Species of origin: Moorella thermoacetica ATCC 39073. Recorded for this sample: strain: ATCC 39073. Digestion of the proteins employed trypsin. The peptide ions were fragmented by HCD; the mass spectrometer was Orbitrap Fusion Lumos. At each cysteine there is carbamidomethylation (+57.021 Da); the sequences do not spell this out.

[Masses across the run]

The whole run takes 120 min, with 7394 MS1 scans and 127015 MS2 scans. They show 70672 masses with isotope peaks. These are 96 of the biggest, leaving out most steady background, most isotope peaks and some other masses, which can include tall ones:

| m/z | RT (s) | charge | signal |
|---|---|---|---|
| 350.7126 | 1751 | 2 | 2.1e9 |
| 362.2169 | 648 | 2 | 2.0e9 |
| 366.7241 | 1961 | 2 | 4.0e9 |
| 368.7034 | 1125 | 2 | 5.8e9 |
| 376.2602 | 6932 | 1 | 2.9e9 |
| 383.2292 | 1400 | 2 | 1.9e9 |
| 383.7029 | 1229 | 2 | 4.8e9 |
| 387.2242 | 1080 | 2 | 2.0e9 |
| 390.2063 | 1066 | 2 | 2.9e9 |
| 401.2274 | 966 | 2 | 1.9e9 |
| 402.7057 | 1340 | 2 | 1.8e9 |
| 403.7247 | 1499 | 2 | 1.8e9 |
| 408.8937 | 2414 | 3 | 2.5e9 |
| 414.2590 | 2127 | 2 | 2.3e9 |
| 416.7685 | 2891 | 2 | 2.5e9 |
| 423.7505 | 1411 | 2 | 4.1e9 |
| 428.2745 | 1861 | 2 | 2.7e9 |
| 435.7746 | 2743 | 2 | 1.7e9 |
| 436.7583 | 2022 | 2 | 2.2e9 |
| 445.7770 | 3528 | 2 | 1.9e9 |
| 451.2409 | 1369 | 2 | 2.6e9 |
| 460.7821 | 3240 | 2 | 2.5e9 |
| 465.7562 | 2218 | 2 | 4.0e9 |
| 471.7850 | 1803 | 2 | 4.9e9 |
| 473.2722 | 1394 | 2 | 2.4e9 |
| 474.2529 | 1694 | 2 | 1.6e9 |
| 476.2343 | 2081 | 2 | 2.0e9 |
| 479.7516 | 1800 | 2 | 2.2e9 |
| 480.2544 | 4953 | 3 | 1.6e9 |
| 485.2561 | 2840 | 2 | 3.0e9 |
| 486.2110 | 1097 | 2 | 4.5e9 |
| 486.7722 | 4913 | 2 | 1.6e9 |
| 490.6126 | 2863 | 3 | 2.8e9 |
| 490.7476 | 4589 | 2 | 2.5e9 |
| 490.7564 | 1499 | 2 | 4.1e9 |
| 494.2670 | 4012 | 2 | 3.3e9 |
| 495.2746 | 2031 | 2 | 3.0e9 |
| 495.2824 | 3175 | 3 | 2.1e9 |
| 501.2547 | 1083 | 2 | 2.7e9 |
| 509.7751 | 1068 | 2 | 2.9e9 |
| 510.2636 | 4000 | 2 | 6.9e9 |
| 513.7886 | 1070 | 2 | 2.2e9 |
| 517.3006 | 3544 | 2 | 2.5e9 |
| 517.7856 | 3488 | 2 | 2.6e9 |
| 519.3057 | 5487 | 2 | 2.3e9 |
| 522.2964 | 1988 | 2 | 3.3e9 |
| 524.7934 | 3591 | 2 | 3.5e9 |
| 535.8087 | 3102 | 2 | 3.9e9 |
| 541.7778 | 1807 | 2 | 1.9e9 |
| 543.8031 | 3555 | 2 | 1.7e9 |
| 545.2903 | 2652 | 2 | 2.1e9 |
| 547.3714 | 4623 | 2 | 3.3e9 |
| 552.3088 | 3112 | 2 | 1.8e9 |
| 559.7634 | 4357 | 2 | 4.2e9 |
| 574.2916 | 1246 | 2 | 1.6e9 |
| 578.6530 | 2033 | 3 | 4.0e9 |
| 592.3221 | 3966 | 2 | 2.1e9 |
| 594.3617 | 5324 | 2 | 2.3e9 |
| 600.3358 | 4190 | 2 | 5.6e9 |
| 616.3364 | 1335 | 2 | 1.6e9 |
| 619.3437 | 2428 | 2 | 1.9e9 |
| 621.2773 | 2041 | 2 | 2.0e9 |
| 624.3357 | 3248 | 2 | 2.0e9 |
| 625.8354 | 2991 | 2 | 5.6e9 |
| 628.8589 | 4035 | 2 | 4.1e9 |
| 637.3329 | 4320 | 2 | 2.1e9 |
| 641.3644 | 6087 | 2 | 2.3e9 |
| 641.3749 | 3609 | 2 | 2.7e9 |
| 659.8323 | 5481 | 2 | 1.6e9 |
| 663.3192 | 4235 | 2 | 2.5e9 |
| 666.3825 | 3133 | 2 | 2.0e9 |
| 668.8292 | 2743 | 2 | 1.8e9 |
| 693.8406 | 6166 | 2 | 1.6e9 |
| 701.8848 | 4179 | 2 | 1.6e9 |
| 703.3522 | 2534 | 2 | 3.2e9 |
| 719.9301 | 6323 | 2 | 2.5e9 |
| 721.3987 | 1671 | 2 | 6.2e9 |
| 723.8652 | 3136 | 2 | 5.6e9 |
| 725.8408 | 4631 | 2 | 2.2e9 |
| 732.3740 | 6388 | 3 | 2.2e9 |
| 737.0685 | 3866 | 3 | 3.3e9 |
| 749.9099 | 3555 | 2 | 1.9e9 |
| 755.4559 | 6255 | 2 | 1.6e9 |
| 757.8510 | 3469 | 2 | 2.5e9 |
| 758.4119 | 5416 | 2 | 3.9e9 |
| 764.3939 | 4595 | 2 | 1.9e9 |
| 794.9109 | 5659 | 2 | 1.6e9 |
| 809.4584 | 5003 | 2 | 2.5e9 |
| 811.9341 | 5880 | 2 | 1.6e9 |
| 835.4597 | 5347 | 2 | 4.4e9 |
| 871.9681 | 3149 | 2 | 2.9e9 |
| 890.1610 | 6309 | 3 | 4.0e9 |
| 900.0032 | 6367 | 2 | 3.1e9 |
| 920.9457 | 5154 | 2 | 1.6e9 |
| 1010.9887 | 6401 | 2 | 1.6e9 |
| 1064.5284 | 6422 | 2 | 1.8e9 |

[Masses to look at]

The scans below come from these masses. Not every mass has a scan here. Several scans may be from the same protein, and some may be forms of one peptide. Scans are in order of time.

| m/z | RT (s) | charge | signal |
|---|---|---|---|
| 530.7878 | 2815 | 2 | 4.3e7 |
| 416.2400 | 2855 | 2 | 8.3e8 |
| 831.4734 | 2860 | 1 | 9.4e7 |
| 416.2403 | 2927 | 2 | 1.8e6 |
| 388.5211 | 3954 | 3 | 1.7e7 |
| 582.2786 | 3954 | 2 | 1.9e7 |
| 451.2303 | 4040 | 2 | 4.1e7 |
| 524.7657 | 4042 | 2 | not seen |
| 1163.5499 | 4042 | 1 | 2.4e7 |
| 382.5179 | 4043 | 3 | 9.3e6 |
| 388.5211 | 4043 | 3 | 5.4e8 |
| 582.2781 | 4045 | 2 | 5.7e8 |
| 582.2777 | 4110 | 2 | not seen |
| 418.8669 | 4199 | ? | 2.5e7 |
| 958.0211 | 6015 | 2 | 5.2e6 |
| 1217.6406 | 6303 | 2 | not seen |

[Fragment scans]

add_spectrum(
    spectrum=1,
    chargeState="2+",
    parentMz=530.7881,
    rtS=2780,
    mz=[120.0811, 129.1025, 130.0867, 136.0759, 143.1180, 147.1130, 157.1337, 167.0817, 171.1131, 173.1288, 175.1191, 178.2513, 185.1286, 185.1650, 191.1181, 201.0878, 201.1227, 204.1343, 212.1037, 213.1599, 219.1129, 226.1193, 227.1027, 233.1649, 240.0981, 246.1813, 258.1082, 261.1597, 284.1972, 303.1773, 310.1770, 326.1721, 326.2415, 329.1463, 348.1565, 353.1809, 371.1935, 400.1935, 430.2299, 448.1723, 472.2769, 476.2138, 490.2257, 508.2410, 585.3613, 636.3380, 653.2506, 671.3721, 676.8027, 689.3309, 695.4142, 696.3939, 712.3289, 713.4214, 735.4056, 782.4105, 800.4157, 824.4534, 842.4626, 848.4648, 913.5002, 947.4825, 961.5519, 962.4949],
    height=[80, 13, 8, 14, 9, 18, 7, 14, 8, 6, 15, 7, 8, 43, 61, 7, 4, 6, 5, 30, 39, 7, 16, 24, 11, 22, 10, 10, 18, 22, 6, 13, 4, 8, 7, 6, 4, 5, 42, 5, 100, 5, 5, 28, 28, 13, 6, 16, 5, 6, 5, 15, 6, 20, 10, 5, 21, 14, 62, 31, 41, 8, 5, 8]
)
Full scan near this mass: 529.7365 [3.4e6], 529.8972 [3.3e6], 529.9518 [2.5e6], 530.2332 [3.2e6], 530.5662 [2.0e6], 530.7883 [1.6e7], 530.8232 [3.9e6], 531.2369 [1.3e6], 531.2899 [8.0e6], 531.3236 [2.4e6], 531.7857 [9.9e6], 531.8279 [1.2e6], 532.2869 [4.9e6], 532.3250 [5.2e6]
Best hit: IFEGAIPEGK (prob. 99%)
Peak assignments: imm F (120.08), y4 (430.23), a2 (233.16), y8 (800.42), y1 (147.11), y7 (671.37), y1-H2O (129.10), int. EGA-H2O (240.10), b2 (261.16), int. EGA (258.11), y9 (947.48), y1-NH3 (130.09), y2 (204.13), y8-H2O (782.41), int. EGAI (371.19)

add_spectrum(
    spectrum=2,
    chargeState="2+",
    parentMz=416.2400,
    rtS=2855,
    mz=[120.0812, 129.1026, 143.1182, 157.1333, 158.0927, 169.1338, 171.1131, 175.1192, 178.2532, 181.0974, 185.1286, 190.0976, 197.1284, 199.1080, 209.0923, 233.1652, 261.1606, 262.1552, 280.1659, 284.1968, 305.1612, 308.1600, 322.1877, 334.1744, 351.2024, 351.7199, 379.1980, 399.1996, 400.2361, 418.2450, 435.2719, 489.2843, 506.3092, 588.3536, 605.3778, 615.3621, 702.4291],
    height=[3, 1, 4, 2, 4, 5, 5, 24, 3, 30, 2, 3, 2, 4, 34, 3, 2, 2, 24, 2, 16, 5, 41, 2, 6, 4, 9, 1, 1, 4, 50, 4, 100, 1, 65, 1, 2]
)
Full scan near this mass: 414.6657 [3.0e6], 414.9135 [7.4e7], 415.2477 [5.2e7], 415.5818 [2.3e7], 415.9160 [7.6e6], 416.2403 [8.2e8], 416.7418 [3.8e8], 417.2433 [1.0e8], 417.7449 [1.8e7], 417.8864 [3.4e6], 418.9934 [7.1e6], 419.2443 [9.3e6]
Best hit: EPVALFR (prob. 99%)
Peak assignments: y4 (506.31), y5 (605.38), y3 (435.27), y2 (322.19), b2-H2O (209.09), y1 (175.12), y2-NH3 (305.16), b4-H2O (379.20), b3-H2O (308.16), int. PV-CO (169.13), int. VA (171.11), int. VA-CO (143.12), y3-NH3 (418.25), y6²⁺ (351.72), y4-NH3 (489.28), y1-NH3 (158.09), a2 (199.11), imm F (120.08), int. LF-CO (233.17), y6 (702.43), int. AL-CO (157.13), int. LF (261.16), int. VAL (284.20), int. PV (197.13), int. AL (185.13), y5-NH3 (588.35)

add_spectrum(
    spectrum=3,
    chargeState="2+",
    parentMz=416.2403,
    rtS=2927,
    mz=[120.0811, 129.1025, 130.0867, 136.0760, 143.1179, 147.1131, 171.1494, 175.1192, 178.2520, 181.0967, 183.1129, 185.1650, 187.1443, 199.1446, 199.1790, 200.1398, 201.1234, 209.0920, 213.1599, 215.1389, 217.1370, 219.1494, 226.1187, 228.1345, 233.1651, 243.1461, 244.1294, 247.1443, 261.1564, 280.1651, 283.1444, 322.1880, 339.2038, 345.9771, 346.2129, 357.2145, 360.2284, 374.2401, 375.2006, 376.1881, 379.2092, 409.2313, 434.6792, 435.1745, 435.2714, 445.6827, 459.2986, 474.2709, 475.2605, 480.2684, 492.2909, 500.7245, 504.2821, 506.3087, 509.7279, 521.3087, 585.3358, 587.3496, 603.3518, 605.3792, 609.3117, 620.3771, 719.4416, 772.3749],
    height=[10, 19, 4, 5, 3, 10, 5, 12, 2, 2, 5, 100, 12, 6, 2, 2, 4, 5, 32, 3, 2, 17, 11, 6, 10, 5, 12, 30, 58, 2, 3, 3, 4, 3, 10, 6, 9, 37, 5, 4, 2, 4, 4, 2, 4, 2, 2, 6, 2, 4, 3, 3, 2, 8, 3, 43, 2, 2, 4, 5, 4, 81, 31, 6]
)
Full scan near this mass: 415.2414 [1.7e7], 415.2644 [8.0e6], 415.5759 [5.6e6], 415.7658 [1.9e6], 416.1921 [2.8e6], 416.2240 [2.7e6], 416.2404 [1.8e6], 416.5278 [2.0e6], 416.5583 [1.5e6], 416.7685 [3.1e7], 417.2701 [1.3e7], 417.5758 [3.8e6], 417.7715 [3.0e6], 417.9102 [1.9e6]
The same precursor as scan 2. The peaks in common include scan 2's y1, y2, y3, y4 and y5.
Best hit: EPVALFR (prob. 90%)
Peak assignments: y1 (175.12), imm F (120.08), y4 (506.31), b2-H2O (209.09), y5 (605.38), y3 (435.27), y2 (322.19)

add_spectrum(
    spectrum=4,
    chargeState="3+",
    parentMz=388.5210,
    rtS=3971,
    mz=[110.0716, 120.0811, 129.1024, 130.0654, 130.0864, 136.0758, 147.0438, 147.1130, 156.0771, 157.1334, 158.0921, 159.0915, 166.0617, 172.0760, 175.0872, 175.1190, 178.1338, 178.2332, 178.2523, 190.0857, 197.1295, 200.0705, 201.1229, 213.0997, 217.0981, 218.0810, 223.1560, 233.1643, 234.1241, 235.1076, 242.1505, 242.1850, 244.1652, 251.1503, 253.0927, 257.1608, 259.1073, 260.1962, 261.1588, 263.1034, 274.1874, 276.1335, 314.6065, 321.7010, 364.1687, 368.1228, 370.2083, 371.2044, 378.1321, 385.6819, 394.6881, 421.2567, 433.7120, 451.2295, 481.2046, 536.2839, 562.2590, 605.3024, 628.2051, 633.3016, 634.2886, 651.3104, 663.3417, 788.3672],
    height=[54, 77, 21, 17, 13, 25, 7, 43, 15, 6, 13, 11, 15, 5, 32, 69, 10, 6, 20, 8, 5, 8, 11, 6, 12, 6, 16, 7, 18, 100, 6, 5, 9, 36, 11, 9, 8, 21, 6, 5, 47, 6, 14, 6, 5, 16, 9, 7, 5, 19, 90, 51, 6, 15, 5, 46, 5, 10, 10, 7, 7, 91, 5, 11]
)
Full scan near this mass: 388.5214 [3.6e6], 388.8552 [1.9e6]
Best hit: DFLHDDFVR (prob. 99%)
Peak assignments: a2 (235.11), y5 (651.31), y6²⁺ (394.69), imm F (120.08), y1 (175.12), imm H (110.07), y3 (421.26), y2 (274.19), y4 (536.28), int. LH (251.15), y6-H2O²⁺ (385.68), int. LH-CO (223.16), int. HDD (368.12), y7²⁺ (451.23), y1-NH3 (158.09), int. HD (253.09), y6 (788.37), y2-NH3 (257.16), y5-NH3 (634.29), int. FL-CO (233.16), y5-H2O (633.30), int. FL (261.16), int. DDF (378.13), b2 (263.10), int. LHDD (481.20)

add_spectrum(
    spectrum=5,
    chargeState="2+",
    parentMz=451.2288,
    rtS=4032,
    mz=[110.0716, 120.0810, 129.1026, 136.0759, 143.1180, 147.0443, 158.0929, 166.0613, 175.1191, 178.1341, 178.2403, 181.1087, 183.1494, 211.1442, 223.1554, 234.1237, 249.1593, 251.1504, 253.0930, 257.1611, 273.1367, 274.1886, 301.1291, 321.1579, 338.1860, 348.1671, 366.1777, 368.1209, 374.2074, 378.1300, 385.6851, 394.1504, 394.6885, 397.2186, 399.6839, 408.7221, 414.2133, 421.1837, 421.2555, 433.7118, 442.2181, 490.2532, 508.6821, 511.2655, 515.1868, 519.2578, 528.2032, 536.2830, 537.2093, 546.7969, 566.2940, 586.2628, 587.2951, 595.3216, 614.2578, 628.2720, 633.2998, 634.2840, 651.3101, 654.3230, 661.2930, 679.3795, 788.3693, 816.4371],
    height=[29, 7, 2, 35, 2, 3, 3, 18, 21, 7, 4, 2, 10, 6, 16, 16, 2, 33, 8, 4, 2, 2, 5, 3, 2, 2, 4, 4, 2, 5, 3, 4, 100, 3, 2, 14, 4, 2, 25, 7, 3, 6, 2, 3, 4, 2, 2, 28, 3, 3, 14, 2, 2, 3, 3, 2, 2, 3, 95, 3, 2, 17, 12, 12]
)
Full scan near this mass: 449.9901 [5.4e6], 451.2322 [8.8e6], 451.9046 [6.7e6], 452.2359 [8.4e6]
Against scan 4, the neutral mass is about 262.10 Da lighter. Shared peaks include that scan's y1, y2, y3, y4, y5, y6 and y6²⁺.
Best hit: LHDDFVR (prob. 99%)
Peak assignments: y6²⁺ (394.69), y5 (651.31), b2 (251.15), imm H (110.07), y4 (536.28), y3 (421.26), y1 (175.12), a2 (223.16), y6 (788.37), int. HD (253.09), imm F (120.08), int. DDF (378.13), b3 (366.18), int. HDDF (515.19), int. HDD (368.12), y2-NH3 (257.16), y1-NH3 (158.09), y6-H2O²⁺ (385.69), y5-NH3 (634.28), y2 (274.19), b5 (628.27), a3 (338.19), y5-H2O (633.30), b3-H2O (348.17), y4-NH3 (519.26)

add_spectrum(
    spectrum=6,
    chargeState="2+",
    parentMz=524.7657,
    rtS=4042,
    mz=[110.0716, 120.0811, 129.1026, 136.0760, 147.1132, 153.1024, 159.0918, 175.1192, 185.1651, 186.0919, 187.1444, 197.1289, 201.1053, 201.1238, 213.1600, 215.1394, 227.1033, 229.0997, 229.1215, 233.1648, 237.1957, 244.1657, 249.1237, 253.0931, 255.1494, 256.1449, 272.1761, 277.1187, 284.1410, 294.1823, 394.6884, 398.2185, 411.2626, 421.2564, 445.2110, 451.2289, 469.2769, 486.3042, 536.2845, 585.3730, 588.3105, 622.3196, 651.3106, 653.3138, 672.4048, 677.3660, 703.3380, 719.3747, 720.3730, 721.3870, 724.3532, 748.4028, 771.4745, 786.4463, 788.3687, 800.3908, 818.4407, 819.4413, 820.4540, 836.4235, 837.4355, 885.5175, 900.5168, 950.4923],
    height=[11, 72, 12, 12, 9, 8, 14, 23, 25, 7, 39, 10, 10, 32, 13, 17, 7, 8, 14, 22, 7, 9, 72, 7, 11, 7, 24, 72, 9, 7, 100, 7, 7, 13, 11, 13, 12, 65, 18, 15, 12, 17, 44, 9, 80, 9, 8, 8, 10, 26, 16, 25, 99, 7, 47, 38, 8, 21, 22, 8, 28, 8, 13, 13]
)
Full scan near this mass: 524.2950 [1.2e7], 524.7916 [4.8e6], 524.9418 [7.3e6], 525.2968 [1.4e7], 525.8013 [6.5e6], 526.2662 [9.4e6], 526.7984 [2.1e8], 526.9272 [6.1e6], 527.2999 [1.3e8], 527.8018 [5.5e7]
Against scan 4, this peptide measures about 115.02 Da lighter. Shared peaks include scan 4's y1, y3, y4, y5, y6, y6²⁺ and y7²⁺.
Best hit: FLHDDFVR (prob. 99%)
Peak assignments: y6²⁺ (394.69), imm F (120.08), y6 (788.37), y5 (651.31), y1 (175.12), a2 (233.16), y4 (536.28), y7²⁺ (451.23), y3 (421.26), imm H (110.07), b3 (398.22)

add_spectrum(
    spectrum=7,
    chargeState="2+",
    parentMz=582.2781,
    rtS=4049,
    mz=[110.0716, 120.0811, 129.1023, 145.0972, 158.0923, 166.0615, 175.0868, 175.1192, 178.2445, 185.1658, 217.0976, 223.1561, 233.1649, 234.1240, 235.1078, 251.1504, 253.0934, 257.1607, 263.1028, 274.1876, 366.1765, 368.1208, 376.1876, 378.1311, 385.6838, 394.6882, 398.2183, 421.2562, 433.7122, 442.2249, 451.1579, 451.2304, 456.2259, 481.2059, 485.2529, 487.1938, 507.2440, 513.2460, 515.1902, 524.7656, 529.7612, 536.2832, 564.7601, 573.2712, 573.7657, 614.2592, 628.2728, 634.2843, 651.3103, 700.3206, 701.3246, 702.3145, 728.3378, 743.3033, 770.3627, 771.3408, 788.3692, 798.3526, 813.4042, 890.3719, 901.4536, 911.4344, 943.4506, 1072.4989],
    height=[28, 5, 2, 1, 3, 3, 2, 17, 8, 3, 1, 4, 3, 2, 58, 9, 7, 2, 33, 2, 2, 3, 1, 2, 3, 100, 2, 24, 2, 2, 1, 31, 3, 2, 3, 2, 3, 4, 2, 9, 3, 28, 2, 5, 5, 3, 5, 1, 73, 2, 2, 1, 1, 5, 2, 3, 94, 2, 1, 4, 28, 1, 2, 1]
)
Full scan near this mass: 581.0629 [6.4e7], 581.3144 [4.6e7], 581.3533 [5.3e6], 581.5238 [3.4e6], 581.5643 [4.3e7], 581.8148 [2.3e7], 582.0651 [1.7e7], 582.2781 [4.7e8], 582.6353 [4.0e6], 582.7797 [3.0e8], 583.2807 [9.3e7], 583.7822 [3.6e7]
The same neutral mass as scan 4, at another charge. Shared peaks include that scan's y1, y2, y3, y4, y5, y6, y6²⁺ and y7²⁺.
Best hit: DFLHDDFVR (prob. 99%)
Peak assignments: y6²⁺ (394.69), y6 (788.37), y5 (651.31), a2 (235.11), b2 (263.10), y7²⁺ (451.23), y7 (901.45), y4 (536.28), imm H (110.07), y3 (421.26), y1 (175.12), int. LH (251.15), y8²⁺ (524.77), int. HD (253.09), parent-H2O²⁺ (573.27), parent-NH3²⁺ (573.77), b5 (628.27), b6 (743.30), imm F (120.08), b7 (890.37), b4 (513.25), int. LH-CO (223.16), a4 (485.25), int. HDD (368.12), y6-NH3 (771.34), y6-H2O²⁺ (385.68), y1-NH3 (158.09), int. HDDF (515.19), y2 (274.19), int. LHD (366.18), int. DDF (378.13), y6-H2O (770.36), y2-NH3 (257.16), int. FLH (398.22), y7-H2O²⁺ (442.22), int. LHDD (481.21), b3 (376.19), y5-NH3 (634.28)

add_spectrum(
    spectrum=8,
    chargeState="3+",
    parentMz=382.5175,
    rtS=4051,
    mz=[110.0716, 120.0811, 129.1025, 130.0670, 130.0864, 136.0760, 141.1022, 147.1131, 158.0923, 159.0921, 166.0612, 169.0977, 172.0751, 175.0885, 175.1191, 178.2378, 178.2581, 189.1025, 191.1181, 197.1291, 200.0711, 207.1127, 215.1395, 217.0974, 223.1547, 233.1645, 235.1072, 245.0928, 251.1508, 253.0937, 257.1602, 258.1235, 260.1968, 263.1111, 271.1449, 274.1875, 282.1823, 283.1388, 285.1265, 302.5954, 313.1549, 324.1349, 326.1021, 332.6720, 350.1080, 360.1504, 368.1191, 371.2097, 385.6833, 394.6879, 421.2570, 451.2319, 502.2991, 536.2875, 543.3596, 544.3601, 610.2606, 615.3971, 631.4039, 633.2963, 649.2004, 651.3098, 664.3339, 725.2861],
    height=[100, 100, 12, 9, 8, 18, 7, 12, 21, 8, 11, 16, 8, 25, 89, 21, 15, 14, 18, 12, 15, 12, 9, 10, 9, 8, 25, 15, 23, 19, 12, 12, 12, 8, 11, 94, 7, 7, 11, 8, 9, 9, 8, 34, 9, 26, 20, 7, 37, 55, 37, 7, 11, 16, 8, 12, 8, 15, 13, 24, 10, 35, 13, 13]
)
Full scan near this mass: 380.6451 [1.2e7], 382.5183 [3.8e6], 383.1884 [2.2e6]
Compared with scan 4, this peptide measures about 18.01 Da lighter. The peaks in common include scan 4's y1, y2, y3, y4, y5, y6²⁺ and y7²⁺. Moved by the same mass: scan 4's b2 to 245.09.
Best hit: D[Dehydrated]FLHDDFVR (prob. 85%)
Peak assignments: imm F (120.08), imm H (110.07), y2 (274.19), y1 (175.12), y6²⁺ (394.69), y6-H2O²⁺ (385.68), y3 (421.26), y5 (651.31), y5-H2O (633.30), int. LH (251.15), y1-NH3 (158.09), int. HDD (368.12), int. HD (253.09), y4 (536.29), b2 (245.09), b6 (725.29), y2-NH3 (257.16), a2 (217.10), int. LH-CO (223.15), b5 (610.26), y7²⁺ (451.23)

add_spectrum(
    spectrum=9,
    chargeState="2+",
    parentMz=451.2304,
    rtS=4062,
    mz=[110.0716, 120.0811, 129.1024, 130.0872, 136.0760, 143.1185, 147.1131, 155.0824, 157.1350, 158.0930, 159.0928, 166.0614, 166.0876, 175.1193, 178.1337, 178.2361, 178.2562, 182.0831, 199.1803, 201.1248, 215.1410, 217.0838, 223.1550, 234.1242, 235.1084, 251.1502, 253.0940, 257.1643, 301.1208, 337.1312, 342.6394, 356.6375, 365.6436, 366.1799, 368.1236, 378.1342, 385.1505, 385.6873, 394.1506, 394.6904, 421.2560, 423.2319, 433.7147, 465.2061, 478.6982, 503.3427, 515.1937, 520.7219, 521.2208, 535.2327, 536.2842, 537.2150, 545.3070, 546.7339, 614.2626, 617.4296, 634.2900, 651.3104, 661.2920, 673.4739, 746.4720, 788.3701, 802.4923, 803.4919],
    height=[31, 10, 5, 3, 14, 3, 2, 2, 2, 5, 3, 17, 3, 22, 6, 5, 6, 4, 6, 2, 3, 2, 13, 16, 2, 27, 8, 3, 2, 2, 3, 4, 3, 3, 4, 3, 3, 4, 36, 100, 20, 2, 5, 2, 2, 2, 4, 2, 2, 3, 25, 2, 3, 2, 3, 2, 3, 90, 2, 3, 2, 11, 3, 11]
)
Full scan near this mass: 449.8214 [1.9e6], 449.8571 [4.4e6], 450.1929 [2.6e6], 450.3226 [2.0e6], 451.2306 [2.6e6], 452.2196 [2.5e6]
The same precursor as scan 5 and at about the same time. Recurring here: that scan's b2, b3, y1, y3, y4, y5, y6 and y6²⁺.
Best hit: LHDDFVR (prob. 98%)
Peak assignments: y6²⁺ (394.69), y5 (651.31), imm H (110.07), b2 (251.15), y4 (536.28), y1 (175.12), y3 (421.26), a2 (223.16), y6 (788.37), imm F (120.08), int. HD (253.09), y1-NH3 (158.09), int. HDD (368.12), y6-H2O²⁺ (385.69), b3 (366.18), y2-NH3 (257.16), y5-NH3 (634.29)

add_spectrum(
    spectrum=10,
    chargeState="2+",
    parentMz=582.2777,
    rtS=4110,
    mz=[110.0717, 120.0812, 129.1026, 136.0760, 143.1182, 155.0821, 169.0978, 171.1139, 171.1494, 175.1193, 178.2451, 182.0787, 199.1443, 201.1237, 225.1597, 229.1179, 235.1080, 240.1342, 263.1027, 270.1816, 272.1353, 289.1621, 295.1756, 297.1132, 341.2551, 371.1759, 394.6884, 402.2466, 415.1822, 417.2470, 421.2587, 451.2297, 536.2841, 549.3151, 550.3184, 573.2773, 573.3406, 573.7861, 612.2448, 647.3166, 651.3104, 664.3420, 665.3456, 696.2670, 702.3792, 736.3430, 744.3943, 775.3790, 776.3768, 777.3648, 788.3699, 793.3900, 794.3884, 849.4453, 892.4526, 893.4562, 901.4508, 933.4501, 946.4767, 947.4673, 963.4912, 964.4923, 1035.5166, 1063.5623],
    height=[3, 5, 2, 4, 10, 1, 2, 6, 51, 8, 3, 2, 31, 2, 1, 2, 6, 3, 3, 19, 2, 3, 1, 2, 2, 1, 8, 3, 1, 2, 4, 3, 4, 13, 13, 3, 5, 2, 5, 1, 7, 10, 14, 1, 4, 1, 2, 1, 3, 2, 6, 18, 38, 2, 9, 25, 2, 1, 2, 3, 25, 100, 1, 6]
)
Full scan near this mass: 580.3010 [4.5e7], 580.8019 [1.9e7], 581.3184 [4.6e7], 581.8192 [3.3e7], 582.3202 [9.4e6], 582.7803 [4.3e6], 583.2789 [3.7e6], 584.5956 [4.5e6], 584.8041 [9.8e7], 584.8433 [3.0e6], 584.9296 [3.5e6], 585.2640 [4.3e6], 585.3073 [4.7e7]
The same neutral mass as scan 4, at another charge, but 2 min later. The peaks in common include scan 4's b2, y1, y3, y4, y5, y6, y6²⁺ and y7²⁺.
Best hit: DFLHDDFVR (prob. 90%)
Peak assignments: y1 (175.12), y6²⁺ (394.69), y5 (651.31), a2 (235.11), y6 (788.37), imm F (120.08), y4 (536.28), y3 (421.26), b2 (263.10), parent-H2O²⁺ (573.28), y7²⁺ (451.23), imm H (110.07), y7 (901.45)
Likely interfering peptide: VVAVEDFINR [z=2] - b2 (199.14), b3 (270.18), y2 (289.16), y3 (402.25), y4 (549.32), y5 (664.34), y6 (793.39), y7 (892.45), y8 (963.49)

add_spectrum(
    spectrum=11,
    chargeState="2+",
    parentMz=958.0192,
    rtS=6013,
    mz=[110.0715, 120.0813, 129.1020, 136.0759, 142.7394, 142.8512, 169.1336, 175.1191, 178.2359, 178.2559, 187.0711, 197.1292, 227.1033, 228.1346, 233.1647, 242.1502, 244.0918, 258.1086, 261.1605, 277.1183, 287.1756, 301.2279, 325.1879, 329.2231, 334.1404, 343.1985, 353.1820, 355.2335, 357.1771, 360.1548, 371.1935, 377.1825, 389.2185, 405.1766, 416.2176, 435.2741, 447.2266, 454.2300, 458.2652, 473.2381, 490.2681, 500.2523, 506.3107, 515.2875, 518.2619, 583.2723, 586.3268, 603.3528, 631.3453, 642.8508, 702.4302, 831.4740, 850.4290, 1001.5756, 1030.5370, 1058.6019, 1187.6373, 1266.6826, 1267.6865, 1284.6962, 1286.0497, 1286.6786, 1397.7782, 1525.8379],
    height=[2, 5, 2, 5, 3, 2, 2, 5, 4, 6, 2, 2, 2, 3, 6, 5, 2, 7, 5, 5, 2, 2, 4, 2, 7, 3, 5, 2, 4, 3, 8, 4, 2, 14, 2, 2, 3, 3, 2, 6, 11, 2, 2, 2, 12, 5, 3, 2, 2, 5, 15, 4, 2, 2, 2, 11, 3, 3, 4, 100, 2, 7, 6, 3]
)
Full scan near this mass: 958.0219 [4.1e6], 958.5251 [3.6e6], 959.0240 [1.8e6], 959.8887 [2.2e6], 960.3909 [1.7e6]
Compared with scan 1, this peptide measures about 854.46 Da heavier. Recurring here: scan 1's b2. Shifted by that mass: that scan's y1 to 1001.58 (y8 here), y2 to 1058.60 (y9 here), y4 to 1284.70 (y11 here), y7 to 1525.84 (y14 here).
Best hit: IFEGAIPEGK[Acetyl]EPVALFR (prob. 90%)
Peak assignments: y11 (1284.70), y6 (702.43), int. FEGA (405.18), b5 (518.26), y9 (1058.60), a5 (490.27), int. EGAI (371.19), int. FEG (334.14), int. EGA (258.11), a2 (233.16), y12 (1397.78), b2 (261.16), int. GAI (242.15), int. FE (277.12), y11²⁺ (642.85), y1 (175.12), imm F (120.08), int. PEGK[Acetyl]E (583.27), y11-H2O+i (1267.69), int. EGK[Acetyl] (357.18), y7 (831.47), y10 (1187.64), y11-H2O (1266.68), y14 (1525.84), int. GK[Acetyl] (228.13), int. PEGK[Acetyl] (454.23), b4 (447.23), int. PV (197.13), int. EG (187.07), a6 (603.35), b5-H2O (500.25), int. PE (227.10), y8 (1001.58), b6 (631.35), y4 (506.31), y3 (435.27), int. PV-CO (169.13)

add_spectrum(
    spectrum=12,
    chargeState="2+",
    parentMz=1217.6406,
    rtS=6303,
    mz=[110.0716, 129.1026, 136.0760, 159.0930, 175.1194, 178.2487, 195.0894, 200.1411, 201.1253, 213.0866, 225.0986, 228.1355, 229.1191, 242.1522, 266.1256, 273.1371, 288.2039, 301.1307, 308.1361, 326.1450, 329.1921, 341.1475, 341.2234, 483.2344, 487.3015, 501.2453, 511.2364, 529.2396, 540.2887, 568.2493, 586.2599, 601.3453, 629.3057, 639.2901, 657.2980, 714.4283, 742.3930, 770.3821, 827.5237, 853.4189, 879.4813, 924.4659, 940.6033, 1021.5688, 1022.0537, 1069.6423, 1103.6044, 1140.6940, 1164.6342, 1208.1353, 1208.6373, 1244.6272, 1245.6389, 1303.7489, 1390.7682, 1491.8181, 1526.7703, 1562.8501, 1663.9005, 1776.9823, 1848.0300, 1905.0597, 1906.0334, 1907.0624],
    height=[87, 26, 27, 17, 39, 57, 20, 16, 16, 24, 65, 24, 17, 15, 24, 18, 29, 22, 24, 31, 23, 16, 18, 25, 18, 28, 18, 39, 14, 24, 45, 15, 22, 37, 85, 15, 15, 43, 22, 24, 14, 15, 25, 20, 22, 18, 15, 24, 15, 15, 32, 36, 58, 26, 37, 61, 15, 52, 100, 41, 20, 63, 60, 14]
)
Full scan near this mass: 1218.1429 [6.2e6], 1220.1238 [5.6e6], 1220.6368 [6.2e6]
Best hit: EVYHGAITATSYAEILLNQAIR with an M+1 precursor (prob. 99%)
Peak assignments: y15 (1663.90), imm H (110.07), b6 (657.30), y18 (1905.06), y13 (1491.82), y14 (1562.85), b5 (586.26), b7 (770.38), y16 (1776.98), b4 (529.24), y1 (175.12), b6-H2O (639.29), y12 (1390.77), parent-NH3²⁺ (1208.64), y2 (288.20), a4 (501.25), imm Y (136.08), y11 (1303.75), y8 (940.60), b5-H2O (568.25), int. LN (228.14), y10 (1140.69), int. HGA (266.13), b8-H2O (853.42), y7 (827.52), int. YH (301.13), a6 (629.31), int. HG (195.09), y19²⁺ (1021.57), y17 (1848.03), int. YH-CO (273.14), y4 (487.30), b4-H2O (511.24), y9 (1069.64), b2 (229.12), int. LN-CO (200.14), a2 (201.13), int. GAI (242.15), y5 (601.35), parent-H2O²⁺ (1208.14), y6 (714.43), b9-H2O (924.47), a7 (742.39)

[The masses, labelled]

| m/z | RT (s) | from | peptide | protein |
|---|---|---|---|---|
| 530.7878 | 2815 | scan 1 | IFEGAIPEGK | Carbon monoxide dehydrogenase/acetyl-CoA synthase subunit alpha (P27988) |
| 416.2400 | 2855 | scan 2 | EPVALFR | Carbon monoxide dehydrogenase/acetyl-CoA synthase subunit alpha (P27988) |
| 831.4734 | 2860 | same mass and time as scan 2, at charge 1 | EPVALFR | Carbon monoxide dehydrogenase/acetyl-CoA synthase subunit alpha (P27988) |
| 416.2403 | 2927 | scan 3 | EPVALFR | Carbon monoxide dehydrogenase/acetyl-CoA synthase subunit alpha (P27988) |
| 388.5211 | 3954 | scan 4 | DFLHDDFVR | a variant or close relative of Carbon monoxide dehydrogenase/acetyl-CoA synthase subunit alpha (P27988) |
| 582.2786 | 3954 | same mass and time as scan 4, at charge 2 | DFLHDDFVR | a variant or close relative of Carbon monoxide dehydrogenase/acetyl-CoA synthase subunit alpha (P27988) |
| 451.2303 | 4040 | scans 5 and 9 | LHDDFVR | a variant or close relative of Carbon monoxide dehydrogenase/acetyl-CoA synthase subunit alpha (P27988) |
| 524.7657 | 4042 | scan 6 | FLHDDFVR | a variant or close relative of Carbon monoxide dehydrogenase/acetyl-CoA synthase subunit alpha (P27988) |
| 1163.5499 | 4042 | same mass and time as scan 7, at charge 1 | DFLHDDFVR | a variant or close relative of Carbon monoxide dehydrogenase/acetyl-CoA synthase subunit alpha (P27988) |
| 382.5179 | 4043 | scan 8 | D[Dehydrated]FLHDDFVR | a variant or close relative of Carbon monoxide dehydrogenase/acetyl-CoA synthase subunit alpha (P27988) |
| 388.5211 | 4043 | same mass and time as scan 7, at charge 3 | DFLHDDFVR | a variant or close relative of Carbon monoxide dehydrogenase/acetyl-CoA synthase subunit alpha (P27988) |
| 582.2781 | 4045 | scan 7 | DFLHDDFVR | a variant or close relative of Carbon monoxide dehydrogenase/acetyl-CoA synthase subunit alpha (P27988) |
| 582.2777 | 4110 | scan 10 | DFLHDDFVR | a variant or close relative of Carbon monoxide dehydrogenase/acetyl-CoA synthase subunit alpha (P27988) |
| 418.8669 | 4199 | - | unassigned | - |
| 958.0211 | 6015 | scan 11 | IFEGAIPEGK[Acetyl]EPVALFR | Carbon monoxide dehydrogenase/acetyl-CoA synthase subunit alpha (P27988) |
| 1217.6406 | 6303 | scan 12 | EVYHGAITATSYAEILLNQAIR with an M+1 precursor | Carbon monoxide dehydrogenase/acetyl-CoA synthase subunit alpha (P27988) |

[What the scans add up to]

- Scans 1, 2, 3, 4, 5, 6, 7, 8, 9, 10, 11 and 12: 7 peptides of Carbon monoxide dehydrogenase/acetyl-CoA synthase subunit alpha (P27988) or of its close relatives.